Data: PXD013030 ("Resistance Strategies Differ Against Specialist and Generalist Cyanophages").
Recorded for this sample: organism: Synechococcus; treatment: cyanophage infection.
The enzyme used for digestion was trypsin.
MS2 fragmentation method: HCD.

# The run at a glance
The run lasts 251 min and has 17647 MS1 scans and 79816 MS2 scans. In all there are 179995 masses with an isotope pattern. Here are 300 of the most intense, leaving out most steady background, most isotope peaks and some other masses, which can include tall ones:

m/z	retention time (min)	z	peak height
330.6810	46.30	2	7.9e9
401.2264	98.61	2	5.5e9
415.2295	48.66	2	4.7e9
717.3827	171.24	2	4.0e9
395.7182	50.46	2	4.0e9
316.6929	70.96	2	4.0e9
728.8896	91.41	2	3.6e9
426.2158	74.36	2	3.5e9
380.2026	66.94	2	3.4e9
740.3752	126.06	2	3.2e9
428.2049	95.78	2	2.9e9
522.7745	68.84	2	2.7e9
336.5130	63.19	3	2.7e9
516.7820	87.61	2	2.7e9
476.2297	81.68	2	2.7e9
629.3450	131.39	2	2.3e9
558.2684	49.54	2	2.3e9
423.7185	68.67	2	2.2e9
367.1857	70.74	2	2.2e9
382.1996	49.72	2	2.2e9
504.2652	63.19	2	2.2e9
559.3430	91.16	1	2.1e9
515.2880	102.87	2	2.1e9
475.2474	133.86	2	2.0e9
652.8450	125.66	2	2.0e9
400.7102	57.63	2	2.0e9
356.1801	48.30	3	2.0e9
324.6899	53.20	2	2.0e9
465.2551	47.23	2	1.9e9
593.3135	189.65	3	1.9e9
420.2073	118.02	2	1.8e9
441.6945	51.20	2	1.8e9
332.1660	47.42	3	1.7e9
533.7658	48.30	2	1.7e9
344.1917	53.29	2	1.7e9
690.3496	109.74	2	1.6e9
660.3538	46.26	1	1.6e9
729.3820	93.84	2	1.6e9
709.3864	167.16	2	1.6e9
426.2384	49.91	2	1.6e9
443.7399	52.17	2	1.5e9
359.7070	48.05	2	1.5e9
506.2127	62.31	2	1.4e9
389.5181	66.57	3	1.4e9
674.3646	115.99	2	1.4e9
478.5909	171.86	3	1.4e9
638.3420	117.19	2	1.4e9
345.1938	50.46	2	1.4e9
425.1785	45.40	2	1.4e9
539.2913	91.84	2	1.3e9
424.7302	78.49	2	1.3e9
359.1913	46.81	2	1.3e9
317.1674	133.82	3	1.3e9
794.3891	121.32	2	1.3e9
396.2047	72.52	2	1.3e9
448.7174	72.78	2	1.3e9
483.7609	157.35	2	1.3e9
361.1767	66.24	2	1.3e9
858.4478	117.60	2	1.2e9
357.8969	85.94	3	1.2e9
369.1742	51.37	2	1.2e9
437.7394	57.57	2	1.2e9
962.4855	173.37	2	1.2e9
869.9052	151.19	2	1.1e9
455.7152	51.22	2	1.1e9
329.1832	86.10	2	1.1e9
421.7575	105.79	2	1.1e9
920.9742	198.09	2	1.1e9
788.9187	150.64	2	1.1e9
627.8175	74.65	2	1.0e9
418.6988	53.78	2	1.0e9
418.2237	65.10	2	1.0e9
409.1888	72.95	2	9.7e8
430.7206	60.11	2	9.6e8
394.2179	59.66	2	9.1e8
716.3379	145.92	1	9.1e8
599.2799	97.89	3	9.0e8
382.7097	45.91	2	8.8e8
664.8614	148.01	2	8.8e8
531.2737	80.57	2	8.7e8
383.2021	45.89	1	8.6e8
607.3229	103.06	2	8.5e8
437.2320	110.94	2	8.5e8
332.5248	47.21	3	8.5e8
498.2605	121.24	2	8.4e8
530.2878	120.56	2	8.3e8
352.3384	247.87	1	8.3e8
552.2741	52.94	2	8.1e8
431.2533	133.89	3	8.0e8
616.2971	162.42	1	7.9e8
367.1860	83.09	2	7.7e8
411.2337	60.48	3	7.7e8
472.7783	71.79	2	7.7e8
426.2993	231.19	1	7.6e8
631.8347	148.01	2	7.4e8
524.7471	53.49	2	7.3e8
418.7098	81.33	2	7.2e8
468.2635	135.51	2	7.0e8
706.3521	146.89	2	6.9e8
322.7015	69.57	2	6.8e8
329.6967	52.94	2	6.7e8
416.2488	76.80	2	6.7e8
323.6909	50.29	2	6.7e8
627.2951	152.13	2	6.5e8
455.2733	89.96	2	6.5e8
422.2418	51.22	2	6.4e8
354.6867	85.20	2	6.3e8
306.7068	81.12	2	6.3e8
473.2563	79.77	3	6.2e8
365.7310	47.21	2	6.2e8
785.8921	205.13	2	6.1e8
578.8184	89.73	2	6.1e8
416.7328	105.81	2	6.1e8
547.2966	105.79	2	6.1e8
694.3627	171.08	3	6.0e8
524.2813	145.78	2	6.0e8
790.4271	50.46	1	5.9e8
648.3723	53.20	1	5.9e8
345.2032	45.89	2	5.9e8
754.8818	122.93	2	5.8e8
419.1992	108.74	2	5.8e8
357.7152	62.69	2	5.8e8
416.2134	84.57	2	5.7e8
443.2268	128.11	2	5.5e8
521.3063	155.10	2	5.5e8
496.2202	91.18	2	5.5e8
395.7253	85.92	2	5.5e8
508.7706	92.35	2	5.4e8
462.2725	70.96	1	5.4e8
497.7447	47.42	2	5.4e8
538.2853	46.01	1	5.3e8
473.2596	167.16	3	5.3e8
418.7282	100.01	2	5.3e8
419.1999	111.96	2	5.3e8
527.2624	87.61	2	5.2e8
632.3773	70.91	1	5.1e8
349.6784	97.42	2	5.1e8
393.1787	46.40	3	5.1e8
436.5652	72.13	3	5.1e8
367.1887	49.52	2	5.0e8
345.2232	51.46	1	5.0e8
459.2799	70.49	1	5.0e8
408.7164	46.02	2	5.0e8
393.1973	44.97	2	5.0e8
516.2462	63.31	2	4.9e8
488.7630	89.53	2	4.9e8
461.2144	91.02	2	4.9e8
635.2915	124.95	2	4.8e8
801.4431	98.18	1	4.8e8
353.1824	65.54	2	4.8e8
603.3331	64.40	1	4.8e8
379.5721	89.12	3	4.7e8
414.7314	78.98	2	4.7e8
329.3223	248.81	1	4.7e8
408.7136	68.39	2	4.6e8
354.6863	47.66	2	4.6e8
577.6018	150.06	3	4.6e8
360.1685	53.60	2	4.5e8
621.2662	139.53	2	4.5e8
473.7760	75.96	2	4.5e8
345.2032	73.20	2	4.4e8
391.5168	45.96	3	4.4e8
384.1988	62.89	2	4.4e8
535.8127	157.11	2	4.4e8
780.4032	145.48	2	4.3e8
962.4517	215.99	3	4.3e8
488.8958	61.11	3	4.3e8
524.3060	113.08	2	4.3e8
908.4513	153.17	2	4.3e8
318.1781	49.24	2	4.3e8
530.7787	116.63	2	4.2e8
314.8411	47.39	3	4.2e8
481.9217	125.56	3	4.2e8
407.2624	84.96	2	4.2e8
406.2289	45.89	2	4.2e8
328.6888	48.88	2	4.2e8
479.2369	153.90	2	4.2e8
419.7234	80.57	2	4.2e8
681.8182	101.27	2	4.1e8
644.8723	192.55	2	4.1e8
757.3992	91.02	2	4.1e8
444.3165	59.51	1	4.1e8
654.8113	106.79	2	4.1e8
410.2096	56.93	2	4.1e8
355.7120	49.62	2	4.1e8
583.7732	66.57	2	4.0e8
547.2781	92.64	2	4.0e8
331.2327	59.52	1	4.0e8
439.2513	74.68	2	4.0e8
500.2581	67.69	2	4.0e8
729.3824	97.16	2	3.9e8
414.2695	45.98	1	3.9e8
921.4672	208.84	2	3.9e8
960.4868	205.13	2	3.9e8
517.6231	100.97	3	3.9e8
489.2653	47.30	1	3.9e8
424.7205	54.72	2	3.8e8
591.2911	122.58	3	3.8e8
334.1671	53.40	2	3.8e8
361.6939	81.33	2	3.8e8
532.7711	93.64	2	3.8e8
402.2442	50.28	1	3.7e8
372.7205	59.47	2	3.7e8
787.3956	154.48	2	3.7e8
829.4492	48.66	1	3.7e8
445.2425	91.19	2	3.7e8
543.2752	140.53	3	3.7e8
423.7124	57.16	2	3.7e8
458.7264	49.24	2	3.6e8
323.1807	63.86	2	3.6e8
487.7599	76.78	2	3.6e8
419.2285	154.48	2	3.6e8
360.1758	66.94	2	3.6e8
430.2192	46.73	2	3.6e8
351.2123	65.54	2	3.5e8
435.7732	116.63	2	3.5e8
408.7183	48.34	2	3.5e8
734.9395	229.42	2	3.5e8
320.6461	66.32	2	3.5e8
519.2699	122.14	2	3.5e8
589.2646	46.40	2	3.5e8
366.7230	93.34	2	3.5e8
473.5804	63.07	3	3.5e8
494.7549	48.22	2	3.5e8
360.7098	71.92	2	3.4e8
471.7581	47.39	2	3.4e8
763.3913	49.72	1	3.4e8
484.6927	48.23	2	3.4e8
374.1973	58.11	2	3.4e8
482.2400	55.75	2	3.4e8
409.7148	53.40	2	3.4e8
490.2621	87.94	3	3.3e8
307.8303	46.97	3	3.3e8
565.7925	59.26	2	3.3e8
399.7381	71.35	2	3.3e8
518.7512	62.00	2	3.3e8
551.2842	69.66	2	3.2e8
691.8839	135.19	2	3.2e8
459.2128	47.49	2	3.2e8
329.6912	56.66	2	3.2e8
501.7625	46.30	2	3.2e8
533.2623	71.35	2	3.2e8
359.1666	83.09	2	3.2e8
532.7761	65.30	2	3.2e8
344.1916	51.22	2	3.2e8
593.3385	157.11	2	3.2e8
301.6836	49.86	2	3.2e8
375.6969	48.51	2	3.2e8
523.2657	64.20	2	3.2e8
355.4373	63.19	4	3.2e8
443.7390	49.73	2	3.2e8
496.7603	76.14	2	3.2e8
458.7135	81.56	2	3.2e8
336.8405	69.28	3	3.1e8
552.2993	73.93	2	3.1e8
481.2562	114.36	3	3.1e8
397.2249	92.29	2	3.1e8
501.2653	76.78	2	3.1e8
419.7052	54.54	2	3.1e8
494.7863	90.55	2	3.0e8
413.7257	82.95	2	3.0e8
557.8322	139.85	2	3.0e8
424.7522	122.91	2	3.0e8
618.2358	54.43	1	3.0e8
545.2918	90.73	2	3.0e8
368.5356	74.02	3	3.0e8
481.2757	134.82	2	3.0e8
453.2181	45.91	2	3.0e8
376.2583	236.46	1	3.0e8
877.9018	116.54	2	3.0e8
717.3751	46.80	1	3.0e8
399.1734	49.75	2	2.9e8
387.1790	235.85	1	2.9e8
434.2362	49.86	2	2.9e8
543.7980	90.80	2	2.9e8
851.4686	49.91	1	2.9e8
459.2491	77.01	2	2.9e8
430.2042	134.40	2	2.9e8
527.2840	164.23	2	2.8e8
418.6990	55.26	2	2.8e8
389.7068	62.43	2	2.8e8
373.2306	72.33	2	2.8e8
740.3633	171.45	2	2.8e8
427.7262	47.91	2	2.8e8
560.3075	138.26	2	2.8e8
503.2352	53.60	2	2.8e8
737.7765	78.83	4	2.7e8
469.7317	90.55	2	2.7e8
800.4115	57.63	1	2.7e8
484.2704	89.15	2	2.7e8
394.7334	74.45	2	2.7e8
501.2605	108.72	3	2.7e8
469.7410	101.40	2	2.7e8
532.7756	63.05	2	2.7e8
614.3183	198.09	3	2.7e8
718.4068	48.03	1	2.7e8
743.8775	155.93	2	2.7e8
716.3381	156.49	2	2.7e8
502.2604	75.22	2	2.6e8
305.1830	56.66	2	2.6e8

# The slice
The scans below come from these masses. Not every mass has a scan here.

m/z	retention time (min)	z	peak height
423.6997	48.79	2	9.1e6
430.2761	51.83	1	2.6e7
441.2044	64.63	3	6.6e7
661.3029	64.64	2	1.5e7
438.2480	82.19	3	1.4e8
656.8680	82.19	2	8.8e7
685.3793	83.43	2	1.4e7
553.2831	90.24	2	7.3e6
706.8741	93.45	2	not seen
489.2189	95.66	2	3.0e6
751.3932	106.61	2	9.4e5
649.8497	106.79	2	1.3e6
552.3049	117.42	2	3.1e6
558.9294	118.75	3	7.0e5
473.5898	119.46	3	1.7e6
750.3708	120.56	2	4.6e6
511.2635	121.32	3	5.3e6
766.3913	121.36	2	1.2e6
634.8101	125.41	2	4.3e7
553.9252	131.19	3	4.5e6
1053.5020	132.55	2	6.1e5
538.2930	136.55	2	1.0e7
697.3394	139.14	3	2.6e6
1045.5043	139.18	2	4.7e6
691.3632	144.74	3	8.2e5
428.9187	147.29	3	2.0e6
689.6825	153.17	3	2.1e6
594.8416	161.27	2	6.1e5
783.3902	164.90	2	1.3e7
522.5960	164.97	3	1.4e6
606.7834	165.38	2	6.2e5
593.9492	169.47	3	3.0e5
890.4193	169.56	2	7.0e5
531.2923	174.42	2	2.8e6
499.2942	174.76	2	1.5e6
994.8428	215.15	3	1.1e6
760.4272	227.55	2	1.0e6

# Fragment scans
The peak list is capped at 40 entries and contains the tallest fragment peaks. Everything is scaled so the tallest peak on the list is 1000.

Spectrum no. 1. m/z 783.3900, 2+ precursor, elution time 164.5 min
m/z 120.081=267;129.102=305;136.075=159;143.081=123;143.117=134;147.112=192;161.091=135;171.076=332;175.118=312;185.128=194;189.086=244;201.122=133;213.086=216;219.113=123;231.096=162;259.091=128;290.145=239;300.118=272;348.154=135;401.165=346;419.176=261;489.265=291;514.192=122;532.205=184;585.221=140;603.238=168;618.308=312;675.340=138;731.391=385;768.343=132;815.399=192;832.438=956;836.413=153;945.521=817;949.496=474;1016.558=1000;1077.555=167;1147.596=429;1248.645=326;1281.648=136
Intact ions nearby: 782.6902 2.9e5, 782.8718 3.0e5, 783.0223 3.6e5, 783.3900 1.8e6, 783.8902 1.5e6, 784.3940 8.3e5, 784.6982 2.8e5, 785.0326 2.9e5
Assignment: STETMALTLENVEK
Match confidence: 0.99
Other possibilities: none
Peak assignments:
  1016.558 y9
  832.438 y7
  945.521 y8
  1147.596 y10
  731.391 y6
  401.165 b4-H2O
  171.076 b2-H2O
  1248.645 y11
  618.308 y5
  129.102 y1-H2O
  489.265 y4
  300.118 b3-H2O
  419.176 b4
  189.086 b2
  213.086 internal TE-H2O
  185.128 internal AL
  147.112 y1
  532.205 b5-H2O
  603.238 b6-H2O
  231.096 internal TE
  161.091 a2

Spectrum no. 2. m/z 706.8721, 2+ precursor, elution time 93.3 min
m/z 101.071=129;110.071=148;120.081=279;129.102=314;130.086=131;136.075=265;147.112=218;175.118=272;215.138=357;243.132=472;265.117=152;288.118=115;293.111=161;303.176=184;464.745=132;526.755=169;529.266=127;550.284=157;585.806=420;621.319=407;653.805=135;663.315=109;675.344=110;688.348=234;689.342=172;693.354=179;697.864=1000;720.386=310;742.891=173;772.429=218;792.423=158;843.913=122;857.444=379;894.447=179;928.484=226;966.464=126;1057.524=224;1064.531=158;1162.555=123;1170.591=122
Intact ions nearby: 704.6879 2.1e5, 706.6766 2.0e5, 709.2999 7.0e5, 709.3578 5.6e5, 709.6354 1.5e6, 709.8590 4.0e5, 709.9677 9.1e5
Assignment: ELLEAHVAATGSSK
Match confidence: 0.99
Other possibilities: none
Peak assignments:
  697.864 p-H2O++
  243.132 b2
  585.806 y12++
  621.319 y7
  857.444 y9
  215.138 a2
  129.102 y1-H2O
  720.386 y8
  928.484 y10
  1057.524 y11
  147.112 y1
  693.354 b6
  792.423 b7
  550.284 y6
  110.071 immonium H
  464.745 y10++
  130.086 y1-NH3
  529.266 y11++
  675.344 b6-H2O

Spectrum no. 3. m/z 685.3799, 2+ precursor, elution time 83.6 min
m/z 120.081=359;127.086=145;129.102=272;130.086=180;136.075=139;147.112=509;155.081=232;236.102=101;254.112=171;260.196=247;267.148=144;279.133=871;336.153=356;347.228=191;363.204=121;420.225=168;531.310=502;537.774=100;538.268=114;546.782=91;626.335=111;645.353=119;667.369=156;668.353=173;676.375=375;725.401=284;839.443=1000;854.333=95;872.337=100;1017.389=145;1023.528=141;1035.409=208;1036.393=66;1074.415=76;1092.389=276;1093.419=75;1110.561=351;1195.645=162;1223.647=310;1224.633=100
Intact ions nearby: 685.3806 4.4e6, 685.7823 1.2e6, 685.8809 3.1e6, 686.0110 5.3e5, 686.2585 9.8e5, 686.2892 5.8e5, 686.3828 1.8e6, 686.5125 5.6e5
Assignment: [Carbamidomethyl]-RIGQNVNPSSIK
Match confidence: 0.45
Other possibilities: something else [0.55]
Peak assignments:
  839.443 b7
  147.112 y1
  531.310 y5
  676.375 p-H2O++
  1110.561 b10
  1223.647 b11
  725.401 b6
  129.102 y1-H2O
  260.196 y2
  347.228 y3
  130.086 y1-NH3
  420.225 b7++
  1195.645 a11
  1023.528 b9
  363.204 b6++
  645.353 y6
  626.335 b5
  546.782 b10-H2O++

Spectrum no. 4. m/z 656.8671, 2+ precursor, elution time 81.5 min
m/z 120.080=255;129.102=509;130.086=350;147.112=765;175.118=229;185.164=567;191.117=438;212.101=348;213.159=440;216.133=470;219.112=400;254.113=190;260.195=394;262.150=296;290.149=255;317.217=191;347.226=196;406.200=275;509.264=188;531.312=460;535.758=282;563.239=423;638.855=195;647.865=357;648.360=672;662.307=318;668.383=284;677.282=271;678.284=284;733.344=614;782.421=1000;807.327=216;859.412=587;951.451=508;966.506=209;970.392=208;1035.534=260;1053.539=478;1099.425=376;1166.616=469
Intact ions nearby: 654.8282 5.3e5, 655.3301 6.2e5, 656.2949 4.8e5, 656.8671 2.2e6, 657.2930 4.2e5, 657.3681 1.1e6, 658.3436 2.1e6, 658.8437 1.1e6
Assignment: RIGQNVNPSSIK
Match confidence: 0.90
Other possibilities: none
Peak assignments:
  782.421 b7
  147.112 y1
  648.360 p-NH3++
  129.102 y1-H2O
  1053.539 b10
  1166.616 b11
  531.312 y5
  260.195 y2
  647.865 p-H2O++
  130.086 y1-NH3
  668.383 b6
  1035.534 b10-H2O
  966.506 b9
  347.226 y3

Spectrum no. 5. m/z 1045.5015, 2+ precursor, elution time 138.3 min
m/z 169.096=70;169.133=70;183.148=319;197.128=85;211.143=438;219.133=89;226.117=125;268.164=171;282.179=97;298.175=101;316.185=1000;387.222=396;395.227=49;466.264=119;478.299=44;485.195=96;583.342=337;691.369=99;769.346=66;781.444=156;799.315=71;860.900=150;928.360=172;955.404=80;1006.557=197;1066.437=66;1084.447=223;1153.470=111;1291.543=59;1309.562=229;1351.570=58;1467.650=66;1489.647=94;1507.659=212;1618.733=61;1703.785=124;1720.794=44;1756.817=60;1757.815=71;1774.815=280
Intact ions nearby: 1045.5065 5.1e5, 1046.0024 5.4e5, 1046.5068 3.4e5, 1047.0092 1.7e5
Assignment: GVPQSGDGAGEEPQPTPVAPLS
Match confidence: 0.90
Other possibilities: none
Peak assignments:
  316.185 y3
  211.143 internal PL
  387.222 y4
  583.342 y6
  183.148 internal PL-CO
  1774.815 b19
  1309.562 b14
  1084.447 b12
  1507.659 b16
  1006.557 y10
  268.164 internal PVA
  781.444 y8
  226.117 internal PQ
  1703.785 b18
  466.264 internal PTPVA
  298.175 y3-H2O
  282.179 internal APL
  485.195 internal PQSGD
  1489.647 b16-H2O
  219.133 y2
  197.128 internal VP
  955.404 b11
  1757.815 b19-H2O isotope
  169.133 internal VP-CO
  169.096 internal AP
  769.346 b9
  1066.437 b12-H2O
  1756.817 b19-H2O
  1291.543 b14-H2O
  395.227 internal PTPV
  478.299 internal PVAPL

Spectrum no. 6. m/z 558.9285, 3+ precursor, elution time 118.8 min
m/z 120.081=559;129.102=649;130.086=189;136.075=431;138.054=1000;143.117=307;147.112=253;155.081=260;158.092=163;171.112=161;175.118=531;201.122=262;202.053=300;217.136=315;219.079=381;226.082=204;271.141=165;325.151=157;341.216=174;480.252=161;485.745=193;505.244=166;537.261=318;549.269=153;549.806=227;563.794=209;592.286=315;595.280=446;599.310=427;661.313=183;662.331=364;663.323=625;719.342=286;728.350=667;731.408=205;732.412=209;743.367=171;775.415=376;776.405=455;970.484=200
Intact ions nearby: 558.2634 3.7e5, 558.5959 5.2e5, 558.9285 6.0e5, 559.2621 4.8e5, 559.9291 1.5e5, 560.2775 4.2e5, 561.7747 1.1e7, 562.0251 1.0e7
Assignment: AM[Oxidation]EEAGVGHLASLC[Carbamidomethyl]GR picked at isotope +1
Match confidence: 0.99
Other possibilities: none
Peak assignments:
  728.350 y14++
  663.323 y6
  175.118 y1
  776.405 y7
  599.310 y12++
  219.079 b2
  537.261 p-CH4SO+++
  592.286 y5
  719.342 y14-H2O++
  155.081 b2-CH4SO
  563.794 y11++
  970.484 y9
  485.745 y9++
  158.092 y1-NH3

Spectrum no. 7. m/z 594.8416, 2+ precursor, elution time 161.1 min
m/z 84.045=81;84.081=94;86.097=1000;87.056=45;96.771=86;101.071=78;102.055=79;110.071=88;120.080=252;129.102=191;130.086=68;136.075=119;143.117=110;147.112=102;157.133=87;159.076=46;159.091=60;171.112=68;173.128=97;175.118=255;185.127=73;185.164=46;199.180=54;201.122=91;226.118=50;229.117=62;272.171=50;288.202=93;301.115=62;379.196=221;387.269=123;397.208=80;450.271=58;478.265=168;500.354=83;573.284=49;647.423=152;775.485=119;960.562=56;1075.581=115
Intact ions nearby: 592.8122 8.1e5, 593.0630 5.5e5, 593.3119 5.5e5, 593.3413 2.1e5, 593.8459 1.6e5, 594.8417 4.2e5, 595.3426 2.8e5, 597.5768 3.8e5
Assignment: unknown

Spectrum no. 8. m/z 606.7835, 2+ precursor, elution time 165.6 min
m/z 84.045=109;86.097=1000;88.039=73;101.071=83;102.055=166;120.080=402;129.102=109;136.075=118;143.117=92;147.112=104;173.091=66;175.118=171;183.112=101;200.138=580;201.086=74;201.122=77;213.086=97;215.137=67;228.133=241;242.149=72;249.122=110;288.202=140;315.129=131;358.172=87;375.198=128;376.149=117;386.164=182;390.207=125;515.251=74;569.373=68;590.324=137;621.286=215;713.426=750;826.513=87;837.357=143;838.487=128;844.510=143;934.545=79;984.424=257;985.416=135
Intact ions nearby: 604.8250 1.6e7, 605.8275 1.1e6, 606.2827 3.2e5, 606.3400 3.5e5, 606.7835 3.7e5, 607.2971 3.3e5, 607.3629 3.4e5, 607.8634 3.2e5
Assignment: NLFSEPFDDK picked at isotope +1
Match confidence: 0.60
Other possibilities: something else [0.40]
Peak assignments:
  86.097 immonium L/I
  200.138 a2
  120.080 immonium F
  984.424 y8
  228.133 b2
  621.286 y5
  102.055 immonium E
  837.357 y7
  375.198 b3
  84.045 immonium E-H2O
  129.102 y1-H2O
  147.112 y1
  358.172 b3-NH3
  88.039 immonium D

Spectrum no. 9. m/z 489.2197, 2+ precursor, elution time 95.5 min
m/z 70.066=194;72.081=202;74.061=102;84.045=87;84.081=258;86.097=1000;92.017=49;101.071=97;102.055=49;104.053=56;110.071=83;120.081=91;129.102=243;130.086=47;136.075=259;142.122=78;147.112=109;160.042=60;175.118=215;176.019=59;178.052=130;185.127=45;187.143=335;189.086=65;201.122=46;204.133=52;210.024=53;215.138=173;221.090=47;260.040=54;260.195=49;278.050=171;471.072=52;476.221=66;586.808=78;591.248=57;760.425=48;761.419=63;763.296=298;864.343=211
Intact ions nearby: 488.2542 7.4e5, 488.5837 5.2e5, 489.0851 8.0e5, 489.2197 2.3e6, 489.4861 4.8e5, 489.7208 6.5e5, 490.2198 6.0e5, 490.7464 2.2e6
Assignment: ITGDDWDR
Match confidence: 0.99
Other possibilities: none
Peak assignments:
  86.097 immonium L/I
  187.143 a2
  763.296 y6
  175.118 y1
  864.343 y7
  215.138 b2
  74.061 immonium T
  476.221 y3
  591.248 y4

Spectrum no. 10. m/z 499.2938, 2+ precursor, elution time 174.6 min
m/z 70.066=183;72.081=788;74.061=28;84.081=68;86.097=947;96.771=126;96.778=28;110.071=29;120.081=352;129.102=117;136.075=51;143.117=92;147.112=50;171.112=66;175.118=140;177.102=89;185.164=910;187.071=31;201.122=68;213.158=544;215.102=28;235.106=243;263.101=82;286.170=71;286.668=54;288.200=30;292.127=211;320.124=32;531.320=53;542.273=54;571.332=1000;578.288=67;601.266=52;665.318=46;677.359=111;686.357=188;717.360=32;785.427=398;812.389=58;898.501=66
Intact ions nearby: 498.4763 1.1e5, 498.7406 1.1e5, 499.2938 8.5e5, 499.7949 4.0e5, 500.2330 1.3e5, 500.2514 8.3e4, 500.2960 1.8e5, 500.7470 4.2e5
Assignment: VLVDPWLR
Match confidence: 0.99
Other possibilities: none
Peak assignments:
  571.332 y4
  86.097 immonium L/I
  185.164 a2
  72.081 immonium V
  213.158 b2
  785.427 y6
  686.357 y5
  70.066 immonium P
  175.118 y1
  286.170 y4++
  898.501 y7
  288.200 y2
  215.102 internal VD

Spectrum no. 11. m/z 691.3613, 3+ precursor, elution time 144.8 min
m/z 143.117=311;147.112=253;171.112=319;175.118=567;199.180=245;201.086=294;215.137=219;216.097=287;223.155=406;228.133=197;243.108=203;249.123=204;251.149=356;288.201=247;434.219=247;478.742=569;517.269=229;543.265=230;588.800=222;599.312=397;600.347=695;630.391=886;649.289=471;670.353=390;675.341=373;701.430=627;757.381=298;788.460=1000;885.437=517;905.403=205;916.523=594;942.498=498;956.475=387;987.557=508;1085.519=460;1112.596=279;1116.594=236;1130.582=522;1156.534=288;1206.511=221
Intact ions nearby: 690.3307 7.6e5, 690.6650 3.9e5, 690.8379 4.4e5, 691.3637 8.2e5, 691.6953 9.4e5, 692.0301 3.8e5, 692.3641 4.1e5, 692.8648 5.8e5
Assignment: REALEASQAEAQSAGTALLR
Match confidence: 0.99
Other possibilities: none
Peak assignments:
  788.460 y8
  630.391 y6
  701.430 y7
  916.523 y9
  478.742 b9++
  175.118 y1
  885.437 b8
  987.557 y10
  1085.519 b10
  599.312 b5
  670.353 b6
  956.475 b9
  757.381 b7
  201.086 internal EA
  216.097 internal SQ
  288.201 y2
  434.219 b8-H2O++
  1116.594 y11
  543.265 b10++

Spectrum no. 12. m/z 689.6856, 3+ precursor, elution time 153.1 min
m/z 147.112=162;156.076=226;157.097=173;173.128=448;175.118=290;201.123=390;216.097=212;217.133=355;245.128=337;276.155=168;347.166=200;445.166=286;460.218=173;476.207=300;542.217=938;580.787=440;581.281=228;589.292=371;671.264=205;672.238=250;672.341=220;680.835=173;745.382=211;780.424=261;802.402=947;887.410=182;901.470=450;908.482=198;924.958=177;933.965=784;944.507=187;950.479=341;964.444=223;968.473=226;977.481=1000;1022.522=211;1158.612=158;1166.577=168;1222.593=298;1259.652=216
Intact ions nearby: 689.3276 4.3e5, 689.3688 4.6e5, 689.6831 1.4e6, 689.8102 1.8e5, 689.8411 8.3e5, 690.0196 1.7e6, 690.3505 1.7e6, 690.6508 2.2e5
Assignment: LSGGDQLHTGTVVGK[Formyl]LEGDR
Match confidence: 0.90
Other possibilities: none
Peak assignments:
  977.481 y19++
  802.402 y7
  933.965 y18++
  901.470 y8
  173.128 a2
  201.123 b2
  589.292 y5
  476.207 y4
  175.118 y1
  968.473 y19-H2O++
  1259.652 y12
  745.382 y6
  347.166 y3
  924.958 y18-H2O++
  157.097 internal VG
  1166.577 b12
  1158.612 y11

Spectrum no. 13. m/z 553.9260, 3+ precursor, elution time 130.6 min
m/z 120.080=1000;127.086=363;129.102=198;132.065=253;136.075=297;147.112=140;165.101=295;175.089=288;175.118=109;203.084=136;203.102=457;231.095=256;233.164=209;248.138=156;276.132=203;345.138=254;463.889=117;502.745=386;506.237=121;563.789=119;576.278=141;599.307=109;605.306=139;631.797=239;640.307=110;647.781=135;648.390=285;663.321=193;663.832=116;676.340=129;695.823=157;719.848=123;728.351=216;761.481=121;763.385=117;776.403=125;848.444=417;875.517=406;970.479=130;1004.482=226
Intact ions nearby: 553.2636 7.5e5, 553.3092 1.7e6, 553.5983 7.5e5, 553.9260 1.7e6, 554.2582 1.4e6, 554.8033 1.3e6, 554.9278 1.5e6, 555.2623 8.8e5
Assignment: AMEEAGVGHLASLC[Carbamidomethyl]GR picked at isotope +2
Match confidence: 0.90
Other possibilities: none
Peak assignments:
  175.089 a2
  728.351 y14++
  663.321 y6
  203.084 b2
  970.479 y9
  776.403 y7
  563.789 y11++
  663.832 y13++
  175.118 y1
  599.307 y12++

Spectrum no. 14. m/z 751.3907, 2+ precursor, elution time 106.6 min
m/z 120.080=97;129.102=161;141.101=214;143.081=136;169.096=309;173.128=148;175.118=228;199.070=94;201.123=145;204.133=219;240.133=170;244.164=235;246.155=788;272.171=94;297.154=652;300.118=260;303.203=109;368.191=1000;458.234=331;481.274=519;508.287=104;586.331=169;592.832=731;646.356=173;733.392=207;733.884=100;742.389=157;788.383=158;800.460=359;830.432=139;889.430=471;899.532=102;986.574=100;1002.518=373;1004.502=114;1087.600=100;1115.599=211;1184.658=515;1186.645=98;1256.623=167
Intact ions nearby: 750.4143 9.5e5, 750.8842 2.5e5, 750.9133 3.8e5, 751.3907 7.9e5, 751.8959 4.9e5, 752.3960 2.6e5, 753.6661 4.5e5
Assignment: [Acetyl]-SSTPTSVTLKPDAR
Match confidence: 0.90
Other possibilities: none
Peak assignments:
  246.155 y2
  592.832 y11++
  1184.658 y11
  800.460 y7
  458.234 y4
  300.118 b3-H2O
  175.118 y1
  586.331 y5
  1256.623 b12
  742.389 p-H2O++
  899.532 y8
  1087.600 y10
  199.070 b2-H2O

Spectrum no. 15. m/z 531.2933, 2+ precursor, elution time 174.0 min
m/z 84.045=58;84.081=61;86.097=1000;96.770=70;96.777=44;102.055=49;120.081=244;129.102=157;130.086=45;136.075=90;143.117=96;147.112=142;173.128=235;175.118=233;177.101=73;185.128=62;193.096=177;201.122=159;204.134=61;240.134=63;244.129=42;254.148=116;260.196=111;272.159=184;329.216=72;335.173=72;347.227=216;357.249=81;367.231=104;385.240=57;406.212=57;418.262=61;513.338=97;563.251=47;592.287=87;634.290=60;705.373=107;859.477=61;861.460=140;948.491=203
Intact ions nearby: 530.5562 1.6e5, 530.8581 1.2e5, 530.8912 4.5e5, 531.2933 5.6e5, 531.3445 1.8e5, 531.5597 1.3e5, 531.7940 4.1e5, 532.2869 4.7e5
Assignment: ISGVLWAMGK
Match confidence: 0.99
Other possibilities: none
Peak assignments:
  86.097 immonium L/I
  173.128 a2
  948.491 y9
  201.122 b2
  129.102 y1-H2O
  147.112 y1
  861.460 y8
  705.373 y6
  592.287 y5
  335.173 y3
  240.134 b3-H2O
  204.134 y2
  84.081 immonium K-NH3
  406.212 y4
  130.086 y1-NH3
  244.129 internal SGV

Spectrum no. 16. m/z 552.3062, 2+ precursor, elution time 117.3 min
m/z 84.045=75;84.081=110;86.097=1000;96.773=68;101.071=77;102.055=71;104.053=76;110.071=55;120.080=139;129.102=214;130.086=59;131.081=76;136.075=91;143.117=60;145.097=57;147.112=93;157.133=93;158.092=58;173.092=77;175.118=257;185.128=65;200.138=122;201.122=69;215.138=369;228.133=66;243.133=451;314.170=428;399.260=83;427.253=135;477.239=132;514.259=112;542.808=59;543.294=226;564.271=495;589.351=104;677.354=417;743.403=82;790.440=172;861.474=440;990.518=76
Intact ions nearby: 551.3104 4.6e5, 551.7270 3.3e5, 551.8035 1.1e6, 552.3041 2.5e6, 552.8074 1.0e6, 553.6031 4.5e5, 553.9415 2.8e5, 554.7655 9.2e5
Assignment: IEALLSSASGR
Match confidence: 0.99
Other possibilities: none
Peak assignments:
  86.097 immonium L/I
  564.271 y6
  243.133 b2
  861.474 y9
  314.170 b3
  677.354 y7
  215.138 a2
  175.118 y1
  543.294 p-H2O++
  790.440 y8
  427.253 b4
  477.239 y5
  157.133 internal AL-CO
  399.260 a4
  990.518 y10
  84.045 immonium E-H2O
  102.055 immonium E
  201.122 internal LS
  185.128 internal AL
  158.092 y1-NH3

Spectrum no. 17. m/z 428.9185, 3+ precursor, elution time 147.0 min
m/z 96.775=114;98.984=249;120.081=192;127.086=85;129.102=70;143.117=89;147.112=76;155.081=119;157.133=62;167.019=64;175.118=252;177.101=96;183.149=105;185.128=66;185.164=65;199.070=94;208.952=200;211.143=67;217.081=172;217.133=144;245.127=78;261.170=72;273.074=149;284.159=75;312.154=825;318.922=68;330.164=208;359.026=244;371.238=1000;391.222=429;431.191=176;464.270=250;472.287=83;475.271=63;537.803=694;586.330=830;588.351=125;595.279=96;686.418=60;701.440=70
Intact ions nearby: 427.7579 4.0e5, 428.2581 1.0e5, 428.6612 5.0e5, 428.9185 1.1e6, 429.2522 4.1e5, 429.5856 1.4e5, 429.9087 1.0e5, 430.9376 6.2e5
Assignment: IPFADLRPTVR
Match confidence: 0.99
Other possibilities: none
Peak assignments:
  371.238 y6++
  586.330 y10++
  537.803 y9++
  391.222 y10+++
  175.118 y1
  464.270 y8++
  120.081 immonium F
  431.191 internal PFAD
  217.133 internal PF-CO
  183.149 a2
  472.287 y4
  245.127 internal PF
  211.143 b2

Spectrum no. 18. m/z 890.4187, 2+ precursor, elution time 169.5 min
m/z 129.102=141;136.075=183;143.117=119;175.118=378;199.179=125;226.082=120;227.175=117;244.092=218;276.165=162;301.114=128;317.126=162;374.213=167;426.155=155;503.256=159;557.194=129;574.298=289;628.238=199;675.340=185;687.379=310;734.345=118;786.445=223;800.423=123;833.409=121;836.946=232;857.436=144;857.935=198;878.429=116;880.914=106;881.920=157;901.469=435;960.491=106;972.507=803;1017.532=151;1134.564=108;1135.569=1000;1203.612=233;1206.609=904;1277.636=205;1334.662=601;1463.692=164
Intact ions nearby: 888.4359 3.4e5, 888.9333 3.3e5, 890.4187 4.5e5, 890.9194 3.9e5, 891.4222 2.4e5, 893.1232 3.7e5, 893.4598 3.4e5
Assignment: MANEGAAYADVLAEAQR
Match confidence: 0.99
Other possibilities: none
Peak assignments:
  1135.569 y10
  1206.609 y11
  972.507 y9
  1334.662 y13
  901.469 y8
  175.118 y1
  687.379 y6
  574.298 y5
  786.445 y7
  244.092 internal NE
  1277.636 y12
  628.238 b7-NH3
  136.075 immonium Y
  374.213 y3
  317.126 b3
  503.256 y4
  557.194 b6-NH3
  301.114 internal NEG
  226.082 internal NE-H2O

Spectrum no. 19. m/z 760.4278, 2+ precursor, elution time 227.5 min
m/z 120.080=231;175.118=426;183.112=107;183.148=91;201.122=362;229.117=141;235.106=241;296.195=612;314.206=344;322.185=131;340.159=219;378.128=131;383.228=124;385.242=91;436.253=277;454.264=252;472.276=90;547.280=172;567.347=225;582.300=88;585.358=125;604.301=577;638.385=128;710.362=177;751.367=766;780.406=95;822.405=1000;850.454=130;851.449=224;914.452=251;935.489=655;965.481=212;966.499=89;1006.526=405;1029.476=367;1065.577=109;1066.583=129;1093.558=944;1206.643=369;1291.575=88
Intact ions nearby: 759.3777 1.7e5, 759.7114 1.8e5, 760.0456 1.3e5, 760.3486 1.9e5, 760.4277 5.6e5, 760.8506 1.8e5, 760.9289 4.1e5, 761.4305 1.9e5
Assignment: ISILSALAFGGTVDR
Match confidence: 0.99
Other possibilities: none
Peak assignments:
  822.405 y8
  1093.558 y11
  751.367 y7
  935.489 y9
  296.195 b3-H2O
  604.301 y6
  175.118 y1
  1006.526 y10
  1206.643 y12
  201.122 b2
  314.206 b3
  120.080 immonium F
  567.347 b6-H2O
  547.280 y5
  585.358 b6
  183.112 b2-H2O
  385.242 internal ILSA

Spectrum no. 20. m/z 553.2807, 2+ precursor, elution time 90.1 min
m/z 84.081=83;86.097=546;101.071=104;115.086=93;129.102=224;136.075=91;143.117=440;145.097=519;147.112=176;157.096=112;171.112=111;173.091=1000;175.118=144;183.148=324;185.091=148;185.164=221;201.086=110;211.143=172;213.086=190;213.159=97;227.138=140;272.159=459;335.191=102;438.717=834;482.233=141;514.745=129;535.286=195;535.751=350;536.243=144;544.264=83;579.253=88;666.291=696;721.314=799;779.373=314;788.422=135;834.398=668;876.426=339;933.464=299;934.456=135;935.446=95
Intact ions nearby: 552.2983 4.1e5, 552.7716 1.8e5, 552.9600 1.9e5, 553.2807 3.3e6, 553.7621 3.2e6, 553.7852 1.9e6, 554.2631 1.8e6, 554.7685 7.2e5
Assignment: TAVIGQEEMK
Match confidence: 0.99
Other possibilities: none
Peak assignments:
  173.091 b2
  721.314 y6
  834.398 y7
  86.097 immonium L/I
  145.097 a2
  272.159 b3
  143.117 internal AV-CO
  933.464 y8
  129.102 y1-H2O
  185.164 internal VI-CO
  147.112 y1
  171.112 internal AV
  101.071 immonium Q
  213.159 internal VI
  84.081 immonium K-NH3

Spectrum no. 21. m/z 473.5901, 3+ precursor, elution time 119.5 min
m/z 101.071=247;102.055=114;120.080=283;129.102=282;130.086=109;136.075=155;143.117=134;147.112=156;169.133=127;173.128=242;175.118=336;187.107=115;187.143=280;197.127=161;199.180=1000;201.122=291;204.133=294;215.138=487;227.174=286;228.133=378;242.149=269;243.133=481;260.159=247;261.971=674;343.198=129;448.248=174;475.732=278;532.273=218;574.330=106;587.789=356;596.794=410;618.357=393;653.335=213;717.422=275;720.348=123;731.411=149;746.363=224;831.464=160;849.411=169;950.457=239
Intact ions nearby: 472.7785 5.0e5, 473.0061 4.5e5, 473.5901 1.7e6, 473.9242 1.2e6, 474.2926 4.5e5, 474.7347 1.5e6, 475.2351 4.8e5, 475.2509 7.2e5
Assignment: LLELTC[Carbamidomethyl]EKVEGK
Match confidence: 0.99
Other possibilities: none
Peak assignments:
  199.180 a2
  596.794 y10++
  587.789 y10-H2O++
  204.133 y2
  227.174 b2
  129.102 y1-H2O
  475.732 y8++
  950.457 y8
  532.273 y9++
  653.335 y11++
  849.411 y7
  147.112 y1
  187.107 y2-NH3
  102.055 immonium E
  130.086 y1-NH3

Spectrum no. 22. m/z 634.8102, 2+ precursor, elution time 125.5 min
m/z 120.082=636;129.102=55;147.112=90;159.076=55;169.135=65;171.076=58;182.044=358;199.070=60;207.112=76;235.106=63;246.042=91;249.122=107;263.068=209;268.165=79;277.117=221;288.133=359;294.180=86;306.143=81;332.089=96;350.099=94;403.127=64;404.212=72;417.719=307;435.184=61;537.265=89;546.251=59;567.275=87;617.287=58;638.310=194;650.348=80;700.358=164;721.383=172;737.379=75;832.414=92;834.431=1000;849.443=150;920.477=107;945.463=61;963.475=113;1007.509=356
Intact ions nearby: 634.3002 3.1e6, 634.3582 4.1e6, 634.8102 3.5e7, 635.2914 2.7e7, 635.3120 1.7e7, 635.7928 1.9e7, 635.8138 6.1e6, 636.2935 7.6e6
Assignment: ASFEPVAYDAAK
Match confidence: 0.99
Other possibilities: none
Peak assignments:
  834.431 y8
  120.082 immonium F
  288.133 b3-H2O
  417.719 y8++
  277.117 internal FE
  638.310 y6
  963.475 y9
  249.122 internal FE-CO
  147.112 y1
  567.275 y5
  306.143 b3
  268.165 internal PVA
  207.112 internal SF-CO
  737.379 y7
  404.212 y4
  235.106 internal SF
  435.184 b4
  945.463 y9-H2O
  546.251 internal PVAYD
  617.287 internal PVAYDA
  129.102 y1-H2O
  159.076 b2
Probable second peptide in the scan: DM[Oxidation]SAQALNEFK, charge 2, m/z 635.29; its peaks: b2 263.068, y2 294.180, b3 350.099, y4 537.265, y5 650.348, y6 721.383, y7 849.443, y8 920.477, y9 1007.509

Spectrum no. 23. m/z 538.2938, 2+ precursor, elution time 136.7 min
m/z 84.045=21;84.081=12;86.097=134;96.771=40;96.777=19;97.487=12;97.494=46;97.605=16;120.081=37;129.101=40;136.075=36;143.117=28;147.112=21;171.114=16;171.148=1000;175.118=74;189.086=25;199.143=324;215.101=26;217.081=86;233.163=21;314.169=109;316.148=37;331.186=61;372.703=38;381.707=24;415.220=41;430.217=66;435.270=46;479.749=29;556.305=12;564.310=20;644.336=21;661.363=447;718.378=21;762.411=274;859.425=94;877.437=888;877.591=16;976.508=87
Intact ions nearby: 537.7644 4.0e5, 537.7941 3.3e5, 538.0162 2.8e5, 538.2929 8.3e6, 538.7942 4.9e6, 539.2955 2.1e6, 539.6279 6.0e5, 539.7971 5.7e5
Assignment: VVDTPEFIR
Match confidence: 0.99
Other possibilities: none
Peak assignments:
  171.148 a2
  877.437 y7
  661.363 y5
  199.143 b2
  762.411 y6
  86.097 immonium L/I
  314.169 b3
  859.425 y7-H2O
  976.508 y8
  217.081 internal DT
  175.118 y1
  430.217 y7-H2O++
  331.186 y5++
  435.270 y3
  415.220 b4
  372.703 y6-H2O++
  120.081 immonium F
  316.148 internal VDT
  479.749 y8-H2O++
  215.101 internal VD
  189.086 internal DT-CO
  381.707 y6++
  644.336 y5-NH3
  84.045 immonium E-H2O
  564.310 y4

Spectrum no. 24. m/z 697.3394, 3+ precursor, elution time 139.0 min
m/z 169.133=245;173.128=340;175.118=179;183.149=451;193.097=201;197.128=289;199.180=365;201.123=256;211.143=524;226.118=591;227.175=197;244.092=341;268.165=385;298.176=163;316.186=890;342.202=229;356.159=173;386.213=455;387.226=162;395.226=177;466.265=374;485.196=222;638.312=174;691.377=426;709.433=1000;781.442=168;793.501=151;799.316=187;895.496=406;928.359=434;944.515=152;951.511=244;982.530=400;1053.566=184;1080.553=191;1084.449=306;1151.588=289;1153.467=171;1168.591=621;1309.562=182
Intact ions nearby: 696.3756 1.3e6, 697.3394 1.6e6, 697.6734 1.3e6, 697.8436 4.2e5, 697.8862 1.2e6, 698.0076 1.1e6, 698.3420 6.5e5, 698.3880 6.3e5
The same neutral mass as scan 5, in a different charge state. The peaks in common include scan 5's b12, b14, y3, y4 and y8.
Assignment: GVPQSGDGAGEEPQPTPVAPLS
Match confidence: 0.60
Other possibilities: something else [0.40]
Peak assignments:
  316.186 y3
  1084.449 b12
  201.123 y2-H2O
  1309.562 b14
  781.442 y8
  298.176 y3-H2O
  387.226 y4
Probable second peptide in the scan: ILDASGEPILPNR, charge 2, m/z 697.88; its peaks: y1 175.118, b2 227.175, b3 342.202, y3 386.213, y6 709.433, y8 895.496, y9 982.530, y10 1053.566, y11 1168.591

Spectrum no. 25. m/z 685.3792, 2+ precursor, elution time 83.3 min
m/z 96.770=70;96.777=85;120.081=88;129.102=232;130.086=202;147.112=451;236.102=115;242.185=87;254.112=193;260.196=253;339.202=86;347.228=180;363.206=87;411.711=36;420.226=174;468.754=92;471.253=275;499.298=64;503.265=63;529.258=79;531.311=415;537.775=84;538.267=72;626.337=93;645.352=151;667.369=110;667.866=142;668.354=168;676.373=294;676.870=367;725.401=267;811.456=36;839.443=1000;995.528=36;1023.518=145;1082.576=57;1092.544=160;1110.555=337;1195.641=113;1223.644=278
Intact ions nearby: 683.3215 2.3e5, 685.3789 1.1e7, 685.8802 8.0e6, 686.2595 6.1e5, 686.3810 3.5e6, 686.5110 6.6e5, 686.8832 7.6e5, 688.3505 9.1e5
Assignment: [Carbamidomethyl]-RIGQNVNPSSIK
Match confidence: 0.45
Other possibilities: something else [0.55]
Peak assignments:
  839.443 b7
  147.112 y1
  531.311 y5
  676.870 p-NH3++
  1110.555 b10
  676.373 p-H2O++
  1223.644 b11
  725.401 b6
  260.196 y2
  129.102 y1-H2O
  130.086 y1-NH3
  347.228 y3
  420.226 b7++
  1092.544 b10-H2O
  645.352 y6
  1195.641 a11
  626.337 b5
  468.754 b8++
  363.206 b6++
  242.185 y2-H2O
  503.265 b9-H2O++
  411.711 b7-NH3++

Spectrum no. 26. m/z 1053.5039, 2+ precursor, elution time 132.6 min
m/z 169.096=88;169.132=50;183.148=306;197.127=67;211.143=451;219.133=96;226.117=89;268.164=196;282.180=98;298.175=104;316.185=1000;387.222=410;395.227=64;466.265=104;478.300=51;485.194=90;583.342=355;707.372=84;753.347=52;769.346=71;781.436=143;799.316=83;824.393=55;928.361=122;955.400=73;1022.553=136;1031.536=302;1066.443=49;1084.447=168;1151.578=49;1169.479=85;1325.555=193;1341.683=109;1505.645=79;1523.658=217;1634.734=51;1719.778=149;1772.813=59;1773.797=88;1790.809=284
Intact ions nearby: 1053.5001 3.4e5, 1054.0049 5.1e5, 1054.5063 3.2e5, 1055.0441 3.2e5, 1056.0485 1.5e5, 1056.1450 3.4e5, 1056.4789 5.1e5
Assignment: GVPQSGDGAGEEP[Oxidation]QPTPVAPLS
Match confidence: 0.40
Other possibilities: something else [0.60]
Peak assignments:
  316.185 y3
  211.143 internal PL
  387.222 y4
  583.342 y6
  183.148 internal PL-CO
  1790.809 b19
  1523.658 b16
  268.164 internal PVA
  1325.555 b14
  1084.447 b12
  1719.778 b18
  781.436 y8
  1022.553 y10
  298.175 y3-H2O
  466.265 internal PTPVA
  282.180 internal APL
  219.133 y2
  485.194 internal PQSGD
  226.117 internal PQ
  169.096 internal AP
  1773.797 b19-NH3
  1505.645 b16-H2O
  955.400 b11
  769.346 b9
  197.127 internal VP
  395.227 internal PTPV
  1772.813 b19-H2O
  478.300 internal PVAPL
  169.132 internal VP-CO
  1066.443 b12-H2O
  1151.578 y11

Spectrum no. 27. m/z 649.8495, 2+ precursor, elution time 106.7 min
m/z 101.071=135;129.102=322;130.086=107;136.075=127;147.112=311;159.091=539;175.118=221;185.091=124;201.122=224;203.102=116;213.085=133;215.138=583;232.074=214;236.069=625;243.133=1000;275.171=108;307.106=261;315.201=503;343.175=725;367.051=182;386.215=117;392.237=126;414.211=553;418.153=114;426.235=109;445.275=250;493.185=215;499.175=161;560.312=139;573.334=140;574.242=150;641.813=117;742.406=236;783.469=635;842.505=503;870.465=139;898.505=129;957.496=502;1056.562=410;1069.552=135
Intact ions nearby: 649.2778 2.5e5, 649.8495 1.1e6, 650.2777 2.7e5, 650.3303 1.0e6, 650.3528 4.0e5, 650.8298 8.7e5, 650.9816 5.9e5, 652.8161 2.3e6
Assignment: LEVSQDAIQPAK
Match confidence: 0.99
Other possibilities: none
Peak assignments:
  243.133 b2
  215.138 a2
  315.201 y3
  957.496 y9
  1056.562 y10
  129.102 y1-H2O
  147.112 y1
  742.406 y7
  201.122 y2-NH3
  870.465 y8
  101.071 immonium Q
  426.235 y4-NH3
  130.086 y1-NH3
Probable second peptide in the scan: ETGNDPLQAVQK, charge 2, m/z 650.33; its peaks: y2 275.171, y4 445.275, y5 573.334, y7 783.469, y10 1069.552

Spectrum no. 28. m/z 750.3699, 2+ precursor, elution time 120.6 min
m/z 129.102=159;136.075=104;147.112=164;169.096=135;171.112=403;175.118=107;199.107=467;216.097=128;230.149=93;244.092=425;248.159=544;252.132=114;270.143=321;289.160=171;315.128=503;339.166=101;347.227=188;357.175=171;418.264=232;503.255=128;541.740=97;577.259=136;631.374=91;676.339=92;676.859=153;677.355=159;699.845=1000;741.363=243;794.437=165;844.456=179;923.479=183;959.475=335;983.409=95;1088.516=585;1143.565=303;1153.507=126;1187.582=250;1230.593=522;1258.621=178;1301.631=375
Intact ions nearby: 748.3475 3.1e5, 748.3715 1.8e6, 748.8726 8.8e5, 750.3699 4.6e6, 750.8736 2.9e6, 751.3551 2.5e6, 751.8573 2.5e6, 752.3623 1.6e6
Assignment: no confident match

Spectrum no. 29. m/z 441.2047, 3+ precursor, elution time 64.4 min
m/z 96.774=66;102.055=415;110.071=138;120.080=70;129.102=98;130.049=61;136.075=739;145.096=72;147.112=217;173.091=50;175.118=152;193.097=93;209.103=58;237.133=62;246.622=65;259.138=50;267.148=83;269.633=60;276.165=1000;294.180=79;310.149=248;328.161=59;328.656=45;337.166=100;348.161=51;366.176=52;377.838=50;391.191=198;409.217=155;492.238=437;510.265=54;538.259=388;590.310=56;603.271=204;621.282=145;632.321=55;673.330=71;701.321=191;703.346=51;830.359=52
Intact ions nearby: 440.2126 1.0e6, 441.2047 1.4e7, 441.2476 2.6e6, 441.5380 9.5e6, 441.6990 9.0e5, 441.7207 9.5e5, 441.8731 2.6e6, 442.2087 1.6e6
Assignment: TAHVEYETDTR
Match confidence: 0.99
Other possibilities: none
Peak assignments:
  276.165 y2
  136.075 immonium Y
  492.238 y4
  102.055 immonium E
  538.259 b5
  310.149 b3
  603.271 y5-H2O
  391.191 y3
  701.321 b6
  409.217 b4
  175.118 y1
  621.282 y5
  110.071 immonium H
  145.096 a2
  673.330 a6
  246.622 y4++
  237.133 internal HV
  269.633 b5++
  209.103 internal AH
  510.265 a5
  366.176 internal HVE
  830.359 b7
  173.091 b2
  259.138 y2-NH3

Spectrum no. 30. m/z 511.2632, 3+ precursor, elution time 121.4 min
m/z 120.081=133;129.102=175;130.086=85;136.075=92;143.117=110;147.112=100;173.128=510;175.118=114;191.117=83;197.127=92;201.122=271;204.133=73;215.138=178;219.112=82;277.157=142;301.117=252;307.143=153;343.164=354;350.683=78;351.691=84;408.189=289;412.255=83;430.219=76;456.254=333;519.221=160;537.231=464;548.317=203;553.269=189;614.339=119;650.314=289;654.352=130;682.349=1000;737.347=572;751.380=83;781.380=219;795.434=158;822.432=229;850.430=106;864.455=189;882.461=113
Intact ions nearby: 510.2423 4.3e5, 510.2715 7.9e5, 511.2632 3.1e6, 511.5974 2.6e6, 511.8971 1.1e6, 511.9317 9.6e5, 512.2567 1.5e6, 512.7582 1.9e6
Assignment: LRDAPELSLETC[Carbamidomethyl]K
Match confidence: 0.99
Other possibilities: none
Peak assignments:
  682.349 b6
  737.347 y6
  173.128 internal LS-CO
  537.231 y4
  456.254 b4
  408.189 y3
  650.314 y5
  201.122 internal LS
  864.455 b8-H2O
  129.102 y1-H2O
  519.221 y4-H2O
  795.434 b7
  307.143 y2
  277.157 b5++
  654.352 a6
  882.461 b8
  850.430 y7
  147.112 y1
  130.086 y1-NH3

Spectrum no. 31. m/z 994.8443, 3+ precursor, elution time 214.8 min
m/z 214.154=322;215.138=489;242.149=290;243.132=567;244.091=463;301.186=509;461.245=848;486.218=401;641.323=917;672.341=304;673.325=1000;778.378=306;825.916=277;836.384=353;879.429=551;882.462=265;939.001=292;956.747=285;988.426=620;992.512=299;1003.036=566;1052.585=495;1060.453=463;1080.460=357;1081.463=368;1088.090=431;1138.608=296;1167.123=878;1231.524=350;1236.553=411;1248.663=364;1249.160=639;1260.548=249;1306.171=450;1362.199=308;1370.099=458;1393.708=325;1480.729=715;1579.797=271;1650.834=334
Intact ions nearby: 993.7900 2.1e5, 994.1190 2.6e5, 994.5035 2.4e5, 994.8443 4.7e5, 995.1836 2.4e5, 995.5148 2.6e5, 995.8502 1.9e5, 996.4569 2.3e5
Assignment: LEQDYGTAVQLLAVSSNSLITHPQDGPK picked at isotope +1
Match confidence: 0.99
Other possibilities: none
Peak assignments:
  641.323 y6
  1167.123 y23++
  1480.729 y14
  1249.160 y24++ isotope
  243.132 b2
  1003.036 y19++
  879.429 y8
  301.186 y3
  1052.585 y20++
  215.138 a2
  244.091 internal QD
  1306.171 y25++
  1088.090 y21++
  486.218 b4
  1248.663 y24++
  1650.834 y16
  1393.708 y13
  214.154 internal QL-CO
  778.378 y7
  992.512 y9
  1138.608 y22++
  939.001 y18++
  242.149 internal QL
  825.916 y16++
  1579.797 y15
  882.462 y17++

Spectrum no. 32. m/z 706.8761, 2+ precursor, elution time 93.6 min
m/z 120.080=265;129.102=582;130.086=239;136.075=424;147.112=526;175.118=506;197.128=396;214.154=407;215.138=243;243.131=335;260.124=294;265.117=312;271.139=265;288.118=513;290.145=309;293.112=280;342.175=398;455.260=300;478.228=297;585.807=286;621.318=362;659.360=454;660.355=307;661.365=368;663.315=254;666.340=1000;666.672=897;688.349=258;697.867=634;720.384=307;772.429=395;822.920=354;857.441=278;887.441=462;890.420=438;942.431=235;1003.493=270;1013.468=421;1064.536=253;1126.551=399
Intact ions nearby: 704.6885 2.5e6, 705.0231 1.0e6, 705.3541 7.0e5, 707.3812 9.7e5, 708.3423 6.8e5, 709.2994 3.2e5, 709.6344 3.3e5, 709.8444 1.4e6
The same precursor as scan 2 and at about the same time. Shared peaks include scan 2's b2, y1, y7, y8, y9 and y12++.
Assignment: ELLEAHVAATGSSK
Match confidence: 0.90
Other possibilities: none
Peak assignments:
  697.867 p-H2O++
  129.102 y1-H2O
  147.112 y1
  621.318 y7
  243.131 b2
  720.384 y8
  585.807 y12++
  857.441 y9
  215.138 a2
  130.086 y1-NH3

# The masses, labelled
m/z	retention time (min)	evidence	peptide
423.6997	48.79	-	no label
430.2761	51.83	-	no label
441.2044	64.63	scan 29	TAHVEYETDTR
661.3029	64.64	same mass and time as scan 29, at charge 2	TAHVEYETDTR
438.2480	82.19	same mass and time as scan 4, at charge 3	RIGQNVNPSSIK
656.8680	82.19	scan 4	RIGQNVNPSSIK
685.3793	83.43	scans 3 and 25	[Carbamidomethyl]-RIGQNVNPSSIK (only a guess)
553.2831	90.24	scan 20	TAVIGQEEMK
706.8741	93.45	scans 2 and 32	ELLEAHVAATGSSK
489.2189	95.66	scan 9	ITGDDWDR
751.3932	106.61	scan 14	[Acetyl]-SSTPTSVTLKPDAR
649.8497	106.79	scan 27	LEVSQDAIQPAK
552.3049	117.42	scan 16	IEALLSSASGR
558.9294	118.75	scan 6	AM[Oxidation]EEAGVGHLASLC[Carbamidomethyl]GR picked at isotope +1
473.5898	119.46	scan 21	LLELTC[Carbamidomethyl]EKVEGK
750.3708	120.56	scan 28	no label
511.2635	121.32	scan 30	LRDAPELSLETC[Carbamidomethyl]K
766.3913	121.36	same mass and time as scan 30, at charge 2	LRDAPELSLETC[Carbamidomethyl]K
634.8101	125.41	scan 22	ASFEPVAYDAAK
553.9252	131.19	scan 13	AMEEAGVGHLASLC[Carbamidomethyl]GR picked at isotope +2
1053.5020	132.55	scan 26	GVPQSGDGAGEEP[Oxidation]QPTPVAPLS (only a guess)
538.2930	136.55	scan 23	VVDTPEFIR
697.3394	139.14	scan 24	GVPQSGDGAGEEPQPTPVAPLS (uncertain)
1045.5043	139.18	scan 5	GVPQSGDGAGEEPQPTPVAPLS
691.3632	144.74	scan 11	REALEASQAEAQSAGTALLR
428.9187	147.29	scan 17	IPFADLRPTVR
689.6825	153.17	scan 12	LSGGDQLHTGTVVGK[Formyl]LEGDR
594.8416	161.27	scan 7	no label
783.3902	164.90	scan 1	STETMALTLENVEK
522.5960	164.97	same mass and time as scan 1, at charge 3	STETMALTLENVEK
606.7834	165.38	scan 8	NLFSEPFDDK picked at isotope +1 (uncertain)
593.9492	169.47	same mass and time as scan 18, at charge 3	MANEGAAYADVLAEAQR
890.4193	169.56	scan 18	MANEGAAYADVLAEAQR
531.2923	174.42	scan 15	ISGVLWAMGK
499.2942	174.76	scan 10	VLVDPWLR
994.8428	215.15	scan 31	LEQDYGTAVQLLAVSSNSLITHPQDGPK picked at isotope +1
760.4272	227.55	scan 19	ISILSALAFGGTVDR